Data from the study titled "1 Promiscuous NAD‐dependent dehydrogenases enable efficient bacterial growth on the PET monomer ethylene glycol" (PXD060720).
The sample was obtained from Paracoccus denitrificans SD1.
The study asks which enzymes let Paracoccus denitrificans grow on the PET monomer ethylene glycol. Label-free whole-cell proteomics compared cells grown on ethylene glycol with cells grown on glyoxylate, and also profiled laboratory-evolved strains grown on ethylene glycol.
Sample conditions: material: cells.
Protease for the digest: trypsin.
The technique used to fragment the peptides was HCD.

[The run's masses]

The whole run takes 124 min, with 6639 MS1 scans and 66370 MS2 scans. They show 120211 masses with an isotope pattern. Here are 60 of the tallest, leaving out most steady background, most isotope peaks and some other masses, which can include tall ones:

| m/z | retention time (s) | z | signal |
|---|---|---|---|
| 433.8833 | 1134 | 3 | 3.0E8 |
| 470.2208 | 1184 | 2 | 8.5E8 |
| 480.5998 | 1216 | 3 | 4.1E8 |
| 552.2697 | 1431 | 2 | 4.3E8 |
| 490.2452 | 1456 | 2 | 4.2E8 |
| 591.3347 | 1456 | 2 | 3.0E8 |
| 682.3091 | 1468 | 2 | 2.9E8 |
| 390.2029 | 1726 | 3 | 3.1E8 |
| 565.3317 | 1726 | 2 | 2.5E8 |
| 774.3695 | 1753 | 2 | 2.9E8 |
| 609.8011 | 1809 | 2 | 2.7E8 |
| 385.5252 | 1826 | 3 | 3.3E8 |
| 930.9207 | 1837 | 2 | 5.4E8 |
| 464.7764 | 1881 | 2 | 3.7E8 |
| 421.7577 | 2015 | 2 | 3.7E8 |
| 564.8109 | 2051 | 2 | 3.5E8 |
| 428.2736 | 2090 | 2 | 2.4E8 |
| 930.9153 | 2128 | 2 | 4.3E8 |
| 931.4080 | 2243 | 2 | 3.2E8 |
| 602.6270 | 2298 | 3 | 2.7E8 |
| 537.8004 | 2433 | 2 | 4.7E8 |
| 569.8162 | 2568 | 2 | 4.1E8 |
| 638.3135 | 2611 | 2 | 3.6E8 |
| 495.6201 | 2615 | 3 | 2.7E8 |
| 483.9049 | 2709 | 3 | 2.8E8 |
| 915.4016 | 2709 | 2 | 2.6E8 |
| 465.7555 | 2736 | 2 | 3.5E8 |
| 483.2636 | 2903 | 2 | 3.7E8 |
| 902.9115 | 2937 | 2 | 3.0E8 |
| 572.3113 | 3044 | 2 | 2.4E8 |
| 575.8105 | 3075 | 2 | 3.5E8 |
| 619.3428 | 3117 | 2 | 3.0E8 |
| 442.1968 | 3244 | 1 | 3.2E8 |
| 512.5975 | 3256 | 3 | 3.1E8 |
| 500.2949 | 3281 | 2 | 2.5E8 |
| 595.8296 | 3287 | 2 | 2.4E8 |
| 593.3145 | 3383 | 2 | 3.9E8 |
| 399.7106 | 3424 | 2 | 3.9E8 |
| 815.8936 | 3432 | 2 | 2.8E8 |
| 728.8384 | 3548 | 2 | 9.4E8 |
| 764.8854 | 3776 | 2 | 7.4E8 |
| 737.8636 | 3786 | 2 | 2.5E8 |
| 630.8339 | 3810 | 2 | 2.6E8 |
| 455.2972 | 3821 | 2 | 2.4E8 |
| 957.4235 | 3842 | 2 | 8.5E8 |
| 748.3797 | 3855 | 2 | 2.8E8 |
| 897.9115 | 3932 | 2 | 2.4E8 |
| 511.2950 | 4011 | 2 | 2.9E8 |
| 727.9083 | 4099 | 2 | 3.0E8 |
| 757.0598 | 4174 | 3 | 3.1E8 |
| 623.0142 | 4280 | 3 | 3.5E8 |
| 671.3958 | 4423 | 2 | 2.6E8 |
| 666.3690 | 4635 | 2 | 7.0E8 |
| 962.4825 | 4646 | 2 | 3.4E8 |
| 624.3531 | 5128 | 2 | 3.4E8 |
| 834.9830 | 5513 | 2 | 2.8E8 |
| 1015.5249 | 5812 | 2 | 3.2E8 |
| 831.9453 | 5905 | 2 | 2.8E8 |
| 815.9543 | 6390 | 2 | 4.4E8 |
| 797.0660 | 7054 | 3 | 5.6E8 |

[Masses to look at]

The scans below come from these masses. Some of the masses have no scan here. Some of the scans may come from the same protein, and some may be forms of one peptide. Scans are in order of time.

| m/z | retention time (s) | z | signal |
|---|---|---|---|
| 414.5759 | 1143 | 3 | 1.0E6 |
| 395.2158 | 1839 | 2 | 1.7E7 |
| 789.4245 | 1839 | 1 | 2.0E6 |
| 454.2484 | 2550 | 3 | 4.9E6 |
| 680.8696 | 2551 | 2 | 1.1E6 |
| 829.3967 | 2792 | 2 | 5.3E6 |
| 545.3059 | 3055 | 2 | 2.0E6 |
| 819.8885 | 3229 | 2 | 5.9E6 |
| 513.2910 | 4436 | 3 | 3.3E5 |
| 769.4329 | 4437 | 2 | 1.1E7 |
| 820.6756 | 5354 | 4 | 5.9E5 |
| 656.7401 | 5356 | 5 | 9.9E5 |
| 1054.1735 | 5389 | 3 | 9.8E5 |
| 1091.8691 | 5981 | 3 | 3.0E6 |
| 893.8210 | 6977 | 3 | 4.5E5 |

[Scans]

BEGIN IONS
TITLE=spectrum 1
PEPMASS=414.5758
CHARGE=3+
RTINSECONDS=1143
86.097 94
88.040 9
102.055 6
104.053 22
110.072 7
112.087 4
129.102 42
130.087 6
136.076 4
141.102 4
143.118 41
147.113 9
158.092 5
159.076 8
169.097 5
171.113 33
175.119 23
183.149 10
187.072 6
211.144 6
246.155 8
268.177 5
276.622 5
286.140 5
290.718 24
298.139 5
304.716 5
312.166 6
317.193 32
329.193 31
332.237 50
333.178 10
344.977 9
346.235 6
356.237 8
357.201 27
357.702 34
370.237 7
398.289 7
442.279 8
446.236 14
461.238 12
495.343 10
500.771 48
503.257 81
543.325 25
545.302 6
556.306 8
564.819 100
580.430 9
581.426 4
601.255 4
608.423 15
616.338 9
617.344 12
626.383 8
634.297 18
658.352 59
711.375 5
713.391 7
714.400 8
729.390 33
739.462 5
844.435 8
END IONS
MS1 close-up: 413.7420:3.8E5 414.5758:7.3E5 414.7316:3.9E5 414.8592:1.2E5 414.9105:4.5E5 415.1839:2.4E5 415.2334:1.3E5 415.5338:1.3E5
Proposed peptides:
1. LKRPLMGEAAR, secure, 99%
From: UDP-N-acetylmuramoyl-L-alanyl-D-glutamate--2,6-diaminopimelate ligase (murE, A1AZK4)
Explained peaks:
- y1, 175.119
- y2, 246.155
- y3, 317.193
- y4, 446.236
- y5, 503.257
- y6, 634.297
- y8, 844.435
- y9++, 500.771
- y10++, 564.819
- b3, 398.289
- b4, 495.343
- b5, 608.423
- b5++, 304.716
- b6, 739.462
- b6++, 370.237
- y1-NH3, 158.092
- y10-NH3++, 556.306
- a5, 580.430
- int. GE-CO, 159.076
- int. PL-CO, 183.149
- int. GE, 187.072
- int. PL, 211.144
- imm L/I, 86.097
- imm E, 102.055
- imm M, 104.053
- imm R-NH3, 112.087

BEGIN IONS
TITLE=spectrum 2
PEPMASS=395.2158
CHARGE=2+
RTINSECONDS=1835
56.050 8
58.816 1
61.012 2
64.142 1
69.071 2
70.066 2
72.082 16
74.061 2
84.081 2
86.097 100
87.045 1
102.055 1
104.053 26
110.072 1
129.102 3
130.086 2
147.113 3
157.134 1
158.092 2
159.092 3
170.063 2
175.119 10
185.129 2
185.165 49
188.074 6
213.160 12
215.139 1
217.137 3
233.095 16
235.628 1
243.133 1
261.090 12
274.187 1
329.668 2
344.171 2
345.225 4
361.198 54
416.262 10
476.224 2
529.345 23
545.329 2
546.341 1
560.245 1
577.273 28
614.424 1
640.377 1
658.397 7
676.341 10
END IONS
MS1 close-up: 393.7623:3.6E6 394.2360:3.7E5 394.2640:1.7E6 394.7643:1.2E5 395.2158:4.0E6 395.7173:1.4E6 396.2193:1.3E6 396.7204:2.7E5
Proposed peptides:
1. MELAAVR, secure, 99%
From: UDP-N-acetylmuramoyl-L-alanyl-D-glutamate--2,6-diaminopimelate ligase (murE, A1AZK4)
Explained peaks:
- y1, 175.119
- y2, 274.187
- y3, 345.225
- y4, 416.262
- y5, 529.345
- b2, 261.090
- y1-NH3, 158.092
- y6-H2O, 640.377
- a2, 233.095
- int. LA-CO, 157.134
- int. LA, 185.129
- int. EL-CO, 215.139
- int. EL, 243.133
- imm V, 72.082
- imm L/I, 86.097
- imm E, 102.055
- imm M, 104.053

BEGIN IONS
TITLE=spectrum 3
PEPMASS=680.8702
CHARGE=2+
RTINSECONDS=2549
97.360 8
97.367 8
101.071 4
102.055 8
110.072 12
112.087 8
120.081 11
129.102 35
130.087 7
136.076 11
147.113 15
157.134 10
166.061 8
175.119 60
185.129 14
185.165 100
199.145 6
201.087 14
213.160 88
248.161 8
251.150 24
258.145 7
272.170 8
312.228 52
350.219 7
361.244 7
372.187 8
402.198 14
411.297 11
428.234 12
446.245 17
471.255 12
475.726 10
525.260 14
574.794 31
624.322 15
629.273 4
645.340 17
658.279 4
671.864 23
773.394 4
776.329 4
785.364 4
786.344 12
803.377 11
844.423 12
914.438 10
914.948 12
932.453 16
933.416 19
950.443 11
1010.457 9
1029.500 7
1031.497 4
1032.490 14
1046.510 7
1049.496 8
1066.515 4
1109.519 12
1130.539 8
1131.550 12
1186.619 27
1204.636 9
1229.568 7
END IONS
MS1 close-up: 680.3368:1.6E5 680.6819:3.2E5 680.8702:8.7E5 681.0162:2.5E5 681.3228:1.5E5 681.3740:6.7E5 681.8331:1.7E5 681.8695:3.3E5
Proposed peptides:
1. IVVVFGAGGDRDR, secure, 99%
From: UDP-N-acetylmuramoyl-L-alanyl-D-glutamate--2,6-diaminopimelate ligase (murE, A1AZK4)
Explained peaks:
- y1, 175.119
- y3, 446.245
- y8, 803.377
- y9, 950.443
- y9++, 475.726
- y10++, 525.260
- y11++, 574.794
- y12++, 624.322
- b2, 213.160
- b3, 312.228
- b4, 411.297
- b12, 1186.619
- y3-H2O, 428.234
- y8-H2O, 785.364
- y8-NH3, 786.344
- y9-NH3, 933.416
- y10-H2O, 1031.497
- y10-NH3, 1032.490
- y11-NH3, 1131.550
- a2, 185.165
- prec-H2O++, 671.864
- int. VV, 199.145
- imm R-NH3, 112.087
- imm F, 120.081

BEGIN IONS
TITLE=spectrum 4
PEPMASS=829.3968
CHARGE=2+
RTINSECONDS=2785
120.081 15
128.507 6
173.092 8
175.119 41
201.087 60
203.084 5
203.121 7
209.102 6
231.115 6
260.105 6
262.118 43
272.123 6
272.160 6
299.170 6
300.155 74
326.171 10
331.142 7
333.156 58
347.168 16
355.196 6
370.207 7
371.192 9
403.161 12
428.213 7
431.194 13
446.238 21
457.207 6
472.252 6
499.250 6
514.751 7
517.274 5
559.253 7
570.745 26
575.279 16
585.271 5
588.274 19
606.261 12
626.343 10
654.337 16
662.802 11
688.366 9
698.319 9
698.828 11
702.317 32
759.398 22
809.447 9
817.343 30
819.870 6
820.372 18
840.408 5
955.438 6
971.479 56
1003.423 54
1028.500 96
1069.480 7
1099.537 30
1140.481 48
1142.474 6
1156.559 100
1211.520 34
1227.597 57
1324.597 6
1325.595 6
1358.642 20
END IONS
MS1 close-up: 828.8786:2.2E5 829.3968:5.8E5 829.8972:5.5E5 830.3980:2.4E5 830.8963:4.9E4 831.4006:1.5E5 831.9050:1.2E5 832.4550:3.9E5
Proposed peptides:
1. AEVMAGAGPDAIEVGDR, secure, 99%
From: UDP-N-acetylmuramoyl-L-alanyl-D-glutamate--2,6-diaminopimelate ligase (murE, A1AZK4)
Explained peaks:
- y1, 175.119
- y3, 347.168
- y4, 446.238
- y5, 575.279
- y6, 688.366
- y7, 759.398
- y9, 971.479
- y10, 1028.500
- y10++, 514.751
- y11, 1099.537
- y12, 1156.559
- y13, 1227.597
- y14, 1358.642
- b2, 201.087
- b3, 300.155
- b4, 431.194
- b6, 559.253
- a2, 173.092
- a3, 272.160
- int. MA, 203.084
- int. VM-CO, 203.121
- int. VM, 231.115
- int. MAG, 260.105
- int. VGD, 272.123
- int. MAGA, 331.142

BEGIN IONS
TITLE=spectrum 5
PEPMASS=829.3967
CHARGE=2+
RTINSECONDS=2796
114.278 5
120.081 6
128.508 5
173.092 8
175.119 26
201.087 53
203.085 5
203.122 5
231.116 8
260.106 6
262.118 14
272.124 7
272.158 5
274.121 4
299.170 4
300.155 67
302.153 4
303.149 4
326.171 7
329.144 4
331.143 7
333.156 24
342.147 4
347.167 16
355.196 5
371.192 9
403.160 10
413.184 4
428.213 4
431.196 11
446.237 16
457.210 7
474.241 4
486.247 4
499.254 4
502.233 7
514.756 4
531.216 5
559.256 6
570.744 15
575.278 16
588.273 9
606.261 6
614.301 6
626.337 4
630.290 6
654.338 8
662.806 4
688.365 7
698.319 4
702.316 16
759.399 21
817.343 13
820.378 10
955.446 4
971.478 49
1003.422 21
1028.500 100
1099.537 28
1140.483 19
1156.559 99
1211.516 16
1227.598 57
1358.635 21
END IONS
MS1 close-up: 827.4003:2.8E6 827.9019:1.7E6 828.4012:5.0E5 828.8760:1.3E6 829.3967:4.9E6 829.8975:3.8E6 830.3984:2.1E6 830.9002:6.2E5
Same precursor as scan 4 and at about the same time. The peaks in common include that scan's y7, y9, y10, y10++, y11, y12, y13 and y14.
Proposed peptides:
1. AEVMAGAGPDAIEVGDR, secure, 99%
From: UDP-N-acetylmuramoyl-L-alanyl-D-glutamate--2,6-diaminopimelate ligase (murE, A1AZK4)
Explained peaks:
- y1, 175.119
- y3, 347.167
- y4, 446.237
- y5, 575.278
- y6, 688.365
- y7, 759.399
- y9, 971.478
- y9++, 486.247
- y10, 1028.500
- y10++, 514.756
- y11, 1099.537
- y12, 1156.559
- y13, 1227.598
- y13++, 614.301
- y14, 1358.635
- b2, 201.087
- b3, 300.155
- b4, 431.196
- b5, 502.233
- b6, 559.256
- b7, 630.290
- b4-H2O, 413.184
- a2, 173.092
- a3, 272.158
- a5, 474.241
- int. MA, 203.085
- int. VM-CO, 203.122
- int. VM, 231.116
- int. MAG, 260.106
- int. VGD, 272.124
- int. VMA, 302.153
- int. MAGA, 331.143

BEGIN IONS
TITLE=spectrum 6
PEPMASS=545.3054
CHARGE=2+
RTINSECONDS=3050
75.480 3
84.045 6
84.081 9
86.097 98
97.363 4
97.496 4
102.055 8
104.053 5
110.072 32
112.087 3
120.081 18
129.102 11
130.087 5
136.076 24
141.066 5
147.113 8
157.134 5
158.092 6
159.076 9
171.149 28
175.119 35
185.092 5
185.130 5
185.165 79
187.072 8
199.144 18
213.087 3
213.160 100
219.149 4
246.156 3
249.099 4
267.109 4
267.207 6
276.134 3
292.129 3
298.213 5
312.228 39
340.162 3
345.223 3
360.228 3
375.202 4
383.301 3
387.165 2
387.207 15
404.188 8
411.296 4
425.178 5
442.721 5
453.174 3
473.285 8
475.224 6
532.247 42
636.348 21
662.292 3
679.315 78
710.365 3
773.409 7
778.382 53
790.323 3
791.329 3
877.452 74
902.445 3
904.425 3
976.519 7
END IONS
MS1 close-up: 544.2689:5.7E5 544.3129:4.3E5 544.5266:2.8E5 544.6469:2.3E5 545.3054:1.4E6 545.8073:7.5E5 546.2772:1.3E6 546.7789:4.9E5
Compared with scan 3, this peptide measures about 271.13 Da lighter. Recurring here: that scan's b2, b3, b4 and y1. Moved by the same mass, divided by the ion's charge: scan 3's y8 to 532.247 (y6 here), y9 to 679.315 (y7 here), y9++ to 340.162 (y7++ here).
Proposed peptides:
1. IVVVFGAGGDR, secure, 99%
From: UDP-N-acetylmuramoyl-L-alanyl-D-glutamate--2,6-diaminopimelate ligase (murE, A1AZK4)
Explained peaks:
- y1, 175.119
- y4, 404.188
- y5, 475.224
- y6, 532.247
- y7, 679.315
- y7++, 340.162
- y8, 778.382
- y9, 877.452
- y10, 976.519
- b2, 213.160
- b3, 312.228
- b4, 411.296
- y1-NH3, 158.092
- y4-NH3, 387.165
- y7-NH3, 662.292
- a2, 185.165
- a4, 383.301
- int. VV-CO, 171.149
- int. VV, 199.144
- int. FGA, 276.134
- int. VVV, 298.213
- int. VFGA, 375.202
- imm L/I, 86.097
- imm R-NH3, 112.087
- imm F, 120.081

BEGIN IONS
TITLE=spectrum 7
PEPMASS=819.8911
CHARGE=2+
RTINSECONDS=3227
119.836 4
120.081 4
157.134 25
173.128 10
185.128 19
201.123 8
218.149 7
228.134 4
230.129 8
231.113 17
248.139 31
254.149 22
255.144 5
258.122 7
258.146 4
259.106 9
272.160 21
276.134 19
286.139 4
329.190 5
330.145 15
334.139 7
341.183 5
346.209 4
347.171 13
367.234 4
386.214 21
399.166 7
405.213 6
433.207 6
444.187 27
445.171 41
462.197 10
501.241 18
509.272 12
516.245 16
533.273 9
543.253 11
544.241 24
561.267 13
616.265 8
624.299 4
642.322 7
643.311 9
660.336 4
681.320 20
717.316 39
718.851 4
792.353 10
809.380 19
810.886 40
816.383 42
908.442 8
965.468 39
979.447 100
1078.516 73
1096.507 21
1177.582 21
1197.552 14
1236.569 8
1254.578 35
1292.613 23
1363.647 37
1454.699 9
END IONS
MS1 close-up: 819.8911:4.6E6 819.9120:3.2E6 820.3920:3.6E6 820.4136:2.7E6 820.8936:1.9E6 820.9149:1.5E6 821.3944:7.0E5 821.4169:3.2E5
Proposed peptides:
1. QFADVVYVTDDNPR, secure, 99%
From: UDP-N-acetylmuramoyl-L-alanyl-D-glutamate--2,6-diaminopimelate ligase (murE, A1AZK4)
Explained peaks:
- y3, 386.214
- y4, 501.241
- y5, 616.265
- y6, 717.316
- y7, 816.383
- y8, 979.447
- y9, 1078.516
- y10, 1177.582
- y11, 1292.613
- y12, 1363.647
- b2, 276.134
- b3, 347.171
- b4, 462.197
- b5, 561.267
- b6, 660.336
- y2-NH3, 255.144
- b2-H2O, 258.122
- b2-NH3, 259.106
- b3-NH3, 330.145
- b4-H2O, 444.187
- b4-NH3, 445.171
- b5-H2O, 543.253
- b5-NH3, 544.241
- b6-H2O, 642.322
- b6-NH3, 643.311
- a2, 248.139
- a5, 533.273
- prec-H2O++, 810.886
- int. VT-CO, 173.128
- int. VT, 201.123
- int. ADV, 286.139
- int. FAD, 334.139
- int. FADV, 433.207
- imm F, 120.081
Probable co-eluting peptide: AISLGTMGVQGDYQAK (2+), giving b2 185.128, y2 218.149, b3 272.160, y3 346.209, y4 509.272, y5 624.299, y6 681.320, y7 809.380, y8 908.442, y9 965.468, y10 1096.507, y11 1197.552, y12 1254.578, y14 1454.699

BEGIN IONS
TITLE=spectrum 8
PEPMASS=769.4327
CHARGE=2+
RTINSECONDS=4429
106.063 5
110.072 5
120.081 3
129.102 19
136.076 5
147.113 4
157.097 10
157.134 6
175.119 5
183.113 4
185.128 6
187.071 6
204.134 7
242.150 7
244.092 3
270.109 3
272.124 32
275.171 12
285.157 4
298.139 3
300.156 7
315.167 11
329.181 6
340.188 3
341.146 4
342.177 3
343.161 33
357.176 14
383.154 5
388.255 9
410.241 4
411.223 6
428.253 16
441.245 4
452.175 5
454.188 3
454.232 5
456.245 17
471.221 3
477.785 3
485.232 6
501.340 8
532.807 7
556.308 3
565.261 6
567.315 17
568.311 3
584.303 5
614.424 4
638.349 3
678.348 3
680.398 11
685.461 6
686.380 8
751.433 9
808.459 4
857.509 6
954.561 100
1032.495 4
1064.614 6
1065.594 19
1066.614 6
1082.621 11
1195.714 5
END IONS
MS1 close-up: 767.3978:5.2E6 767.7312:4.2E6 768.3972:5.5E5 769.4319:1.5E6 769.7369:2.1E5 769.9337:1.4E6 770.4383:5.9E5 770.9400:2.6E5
Proposed peptides:
1. GVDALQPGDALLIAGK, secure, 99%
From: UDP-N-acetylmuramoyl-L-alanyl-D-glutamate--2,6-diaminopimelate ligase (murE, A1AZK4)
Explained peaks:
- y1, 147.113
- y2, 204.134
- y3, 275.171
- y4, 388.255
- y5, 501.340
- y6, 614.424
- y7, 685.461
- y9, 857.509
- y10, 954.561
- y10++, 477.785
- y11, 1082.621
- y12, 1195.714
- b2, 157.097
- b3, 272.124
- b4, 343.161
- b5, 456.245
- b6, 584.303
- y11-H2O, 1064.614
- y11-NH3, 1065.594
- y11-H2O++, 532.807
- a2, 129.102
- a4, 315.167
- a5, 428.253
- a6, 556.308
- int. AL-CO, 157.134
- int. AL, 185.128
- int. DA, 187.071
- int. LQ, 242.150
- int. GDA, 244.092
- int. PGD, 270.109
- int. DAL, 300.156
- int. PGDA, 341.146
- int. GDAL, 357.176
- int. ALQP, 410.241
- int. PGDAL, 454.232
- int. PGDALL, 567.315

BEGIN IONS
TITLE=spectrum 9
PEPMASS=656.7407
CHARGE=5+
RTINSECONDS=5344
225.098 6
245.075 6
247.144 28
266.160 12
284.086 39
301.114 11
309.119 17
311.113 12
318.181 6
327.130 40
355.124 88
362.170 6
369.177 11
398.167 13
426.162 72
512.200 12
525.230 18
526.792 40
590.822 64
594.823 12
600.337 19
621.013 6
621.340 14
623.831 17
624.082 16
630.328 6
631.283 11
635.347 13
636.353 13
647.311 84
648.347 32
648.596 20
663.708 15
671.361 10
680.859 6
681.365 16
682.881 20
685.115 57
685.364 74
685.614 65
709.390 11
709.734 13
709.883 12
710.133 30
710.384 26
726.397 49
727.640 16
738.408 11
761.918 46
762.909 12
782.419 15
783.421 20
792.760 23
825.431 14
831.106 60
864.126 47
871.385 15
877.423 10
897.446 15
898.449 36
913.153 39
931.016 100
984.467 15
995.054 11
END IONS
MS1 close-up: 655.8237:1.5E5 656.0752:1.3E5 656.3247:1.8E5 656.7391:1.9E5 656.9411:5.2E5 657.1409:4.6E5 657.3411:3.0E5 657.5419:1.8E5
Proposed peptides:
1. EN(+0.98)GAAVFVDYSHKPGALASALQSLRPHVMGR, probable, 90%
From: UDP-N-acetylmuramoyl-L-alanyl-D-glutamate--2,6-diaminopimelate ligase (murE, A1AZK4)
Explained peaks:
- y9++, 526.792
- y10++, 590.822
- y12++, 682.881
- y13++, 726.397
- y14++, 761.918
- y18++, 931.016
- y18+++, 621.013
- y19++, 995.054
- y19+++, 663.708
- y20+++, 709.390
- y21+++, 738.408
- y22+++, 792.760
- y23+++, 831.106
- y24+++, 864.126
- y25+++, 913.153
- b2, 245.075
- b3-H2O, 284.086
- b4-H2O, 355.124
- b5-H2O, 426.162
- b6-H2O, 525.230
- int. SH, 225.098
- int. VF, 247.144
- int. HK, 266.160
- int. AVF, 318.181
- int. FVD, 362.170

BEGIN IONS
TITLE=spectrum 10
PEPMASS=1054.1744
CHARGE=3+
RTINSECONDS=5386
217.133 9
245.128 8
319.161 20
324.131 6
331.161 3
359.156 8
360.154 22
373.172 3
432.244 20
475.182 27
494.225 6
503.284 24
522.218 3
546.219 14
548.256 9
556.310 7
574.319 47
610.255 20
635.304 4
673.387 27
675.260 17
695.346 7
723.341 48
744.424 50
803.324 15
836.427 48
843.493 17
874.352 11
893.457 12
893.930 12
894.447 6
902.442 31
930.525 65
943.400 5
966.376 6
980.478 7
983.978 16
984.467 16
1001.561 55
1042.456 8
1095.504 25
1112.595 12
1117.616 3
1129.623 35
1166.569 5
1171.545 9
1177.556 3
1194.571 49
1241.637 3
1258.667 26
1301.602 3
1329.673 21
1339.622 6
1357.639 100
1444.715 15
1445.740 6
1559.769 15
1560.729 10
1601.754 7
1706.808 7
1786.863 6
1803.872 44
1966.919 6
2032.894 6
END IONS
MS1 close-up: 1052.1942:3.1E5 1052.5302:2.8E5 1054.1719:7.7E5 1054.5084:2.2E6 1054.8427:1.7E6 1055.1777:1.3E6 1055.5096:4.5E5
Proposed peptides:
1. GHETGQIIGSDVYPFDDAEQASVAVAALDGK, secure, 99%
From: UDP-N-acetylmuramoyl-L-alanyl-D-glutamate--2,6-diaminopimelate ligase (murE, A1AZK4)
Explained peaks:
- y3, 319.161
- y4, 432.244
- y5, 503.284
- y6, 574.319
- y7, 673.387
- y8, 744.424
- y9, 843.493
- y10, 930.525
- y11, 1001.561
- y12, 1129.623
- y13, 1258.667
- y15, 1444.715
- y16, 1559.769
- y17, 1706.808
- y18, 1803.872
- y18++, 902.442
- y19, 1966.919
- y19++, 983.978
- b3, 324.131
- b6, 610.255
- b7, 723.341
- b8, 836.427
- b9, 893.457
- b10, 980.478
- b11, 1095.504
- b11++, 548.256
- b12, 1194.571
- b13, 1357.639
- b15, 1601.754
- y6-H2O, 556.310
- y12-NH3, 1112.595
- y13-NH3, 1241.637
- y18-NH3, 1786.863
- y18-NH3++, 893.930
- b12-NH3, 1177.556
- b13-H2O, 1339.622
- a7, 695.346
- int. PF-CO, 217.133
- int. PF, 245.128
- int. GSDV, 359.156
- int. PFD, 360.154
- int. IGSD, 373.172
- int. PFDD, 475.182
- int. PFDDA, 546.219
- int. PFDDAE, 675.260

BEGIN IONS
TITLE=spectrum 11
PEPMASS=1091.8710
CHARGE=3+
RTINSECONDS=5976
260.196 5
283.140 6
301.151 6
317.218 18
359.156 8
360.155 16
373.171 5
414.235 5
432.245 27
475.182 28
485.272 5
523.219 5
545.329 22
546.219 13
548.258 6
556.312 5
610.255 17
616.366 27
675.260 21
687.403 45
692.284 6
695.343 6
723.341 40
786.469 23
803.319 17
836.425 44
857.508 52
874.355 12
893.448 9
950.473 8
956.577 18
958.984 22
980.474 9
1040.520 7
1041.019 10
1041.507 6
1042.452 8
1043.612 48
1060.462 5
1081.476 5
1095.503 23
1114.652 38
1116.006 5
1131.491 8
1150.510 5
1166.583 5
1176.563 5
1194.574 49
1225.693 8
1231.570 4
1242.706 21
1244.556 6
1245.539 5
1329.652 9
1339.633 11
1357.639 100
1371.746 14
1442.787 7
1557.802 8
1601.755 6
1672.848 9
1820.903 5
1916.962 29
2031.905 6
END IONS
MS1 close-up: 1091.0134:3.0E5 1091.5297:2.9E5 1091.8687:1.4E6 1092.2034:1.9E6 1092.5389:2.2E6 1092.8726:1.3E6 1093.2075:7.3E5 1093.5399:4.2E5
Relative to scan 10, the neutral mass is about 113.09 Da heavier. Recurring here: scan 10's b8, b9, b10, b11, b11++, b12, b13 and b15. Moved by the same mass: that scan's y3 to 432.245 (y4 here), y4 to 545.329 (y5 here), y5 to 616.366 (y6 here), y6 to 687.403 (y7 here), y7 to 786.469 (y8 here).
Proposed peptides:
1. GHETGQIIGSDVYPFDDAEQASVAVAALDGKI, secure, 99%
From: UDP-N-acetylmuramoyl-L-alanyl-D-glutamate--2,6-diaminopimelate ligase (murE, A1AZK4)
Explained peaks:
- y2, 260.196
- y3, 317.218
- y4, 432.245
- y5, 545.329
- y6, 616.366
- y7, 687.403
- y8, 786.469
- y9, 857.508
- y10, 956.577
- y11, 1043.612
- y12, 1114.652
- y13, 1242.706
- y14, 1371.746
- y15, 1442.787
- y16, 1557.802
- y17, 1672.848
- y19, 1916.962
- y19++, 958.984
- y20++, 1040.520
- b6, 610.255
- b7, 723.341
- b8, 836.425
- b9, 893.448
- b10, 980.474
- b11, 1095.503
- b11++, 548.258
- b12, 1194.574
- b13, 1357.639
- b15, 1601.755
- b19, 2031.905
- b21++, 1116.006
- b24++, 1244.556
- y4-H2O, 414.235
- y19-NH3++, 950.473
- b12-H2O, 1176.563
- b13-H2O, 1339.633
- b22-H2O++, 1150.510
- a7, 695.343
- a12, 1166.583
- int. DGK, 301.151
- int. GSDV, 359.156
- int. PFD, 360.155
- int. IGSD, 373.171
- int. PFDD, 475.182
- int. YPFD, 523.219
- int. PFDDA, 546.219
- int. PFDDAE, 675.260
- y20++ isotope, 1041.019

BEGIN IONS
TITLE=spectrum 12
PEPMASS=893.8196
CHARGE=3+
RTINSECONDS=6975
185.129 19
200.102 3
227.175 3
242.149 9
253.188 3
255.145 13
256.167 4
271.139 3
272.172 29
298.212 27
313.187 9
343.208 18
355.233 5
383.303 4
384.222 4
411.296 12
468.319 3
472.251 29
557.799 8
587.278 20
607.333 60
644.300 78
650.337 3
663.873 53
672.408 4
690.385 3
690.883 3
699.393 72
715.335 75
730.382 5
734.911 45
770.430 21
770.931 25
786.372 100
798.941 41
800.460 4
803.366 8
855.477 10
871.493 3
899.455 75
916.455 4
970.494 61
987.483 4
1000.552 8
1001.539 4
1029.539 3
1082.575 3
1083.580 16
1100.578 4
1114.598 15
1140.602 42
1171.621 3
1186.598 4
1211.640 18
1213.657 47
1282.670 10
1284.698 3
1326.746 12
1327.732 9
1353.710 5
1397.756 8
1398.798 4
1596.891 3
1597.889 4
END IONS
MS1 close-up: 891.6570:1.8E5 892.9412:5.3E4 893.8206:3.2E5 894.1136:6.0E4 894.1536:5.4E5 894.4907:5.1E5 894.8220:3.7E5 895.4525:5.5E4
Proposed peptides:
1. LALIGGFQAENVLAAAGLAIAAGDEAPR, secure, 99%
From: UDP-N-acetylmuramoyl-L-alanyl-D-glutamate--2,6-diaminopimelate ligase (murE, A1AZK4)
Explained peaks:
- y2, 272.172
- y3, 343.208
- y4, 472.251
- y5, 587.278
- y6, 644.300
- y7, 715.335
- y8, 786.372
- y9, 899.455
- y10, 970.494
- y11, 1083.580
- y12, 1140.602
- y13, 1211.640
- y14, 1282.670
- y15, 1353.710
- b2, 185.129
- b3, 298.212
- b4, 411.296
- b5, 468.319
- b7, 672.408
- b8, 800.460
- b9, 871.493
- b10, 1000.552
- b11, 1114.598
- b12, 1213.657
- b13, 1326.746
- b17, 1596.891
- y2-NH3, 255.145
- a4, 383.303
- int. QA, 200.102
- int. LI, 227.175
- int. AGL, 242.149
- int. LAA, 256.167
- int. AAAG, 271.139
- int. AAGL, 313.187
- int. ALIG, 355.233
- b17 isotope, 1597.889

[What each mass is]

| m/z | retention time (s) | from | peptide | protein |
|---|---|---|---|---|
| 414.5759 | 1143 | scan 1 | LKRPLMGEAAR | murE |
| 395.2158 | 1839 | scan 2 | MELAAVR | murE |
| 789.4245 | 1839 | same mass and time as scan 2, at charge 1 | MELAAVR | murE |
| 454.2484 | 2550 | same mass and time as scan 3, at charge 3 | IVVVFGAGGDRDR | murE |
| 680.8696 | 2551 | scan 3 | IVVVFGAGGDRDR | murE |
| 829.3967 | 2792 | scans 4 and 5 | AEVMAGAGPDAIEVGDR | murE |
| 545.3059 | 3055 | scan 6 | IVVVFGAGGDR | murE |
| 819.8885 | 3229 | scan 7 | QFADVVYVTDDNPR | murE |
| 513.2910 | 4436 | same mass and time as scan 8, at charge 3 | GVDALQPGDALLIAGK | murE |
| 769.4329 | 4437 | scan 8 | GVDALQPGDALLIAGK | murE |
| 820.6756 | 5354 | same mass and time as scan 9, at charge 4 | EN(+0.98)GAAVFVDYSHKPGALASALQSLRPHVMGR | murE |
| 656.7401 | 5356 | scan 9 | EN(+0.98)GAAVFVDYSHKPGALASALQSLRPHVMGR | murE |
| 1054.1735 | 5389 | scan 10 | GHETGQIIGSDVYPFDDAEQASVAVAALDGK | murE |
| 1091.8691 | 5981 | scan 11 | GHETGQIIGSDVYPFDDAEQASVAVAALDGKI | murE |
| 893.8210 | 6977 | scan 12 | LALIGGFQAENVLAAAGLAIAAGDEAPR | murE |

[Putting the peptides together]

- Scans 1, 2, 3, 4, 5, 6, 7, 8, 9, 10, 11 and 12: 11 peptides of UDP-N-acetylmuramoyl-L-alanyl-D-glutamate--2,6-diaminopimelate ligase (murE, A1AZK4). These scans cover residues 293-320, 335-410, 419-435 and 442-489 of its 489 residues.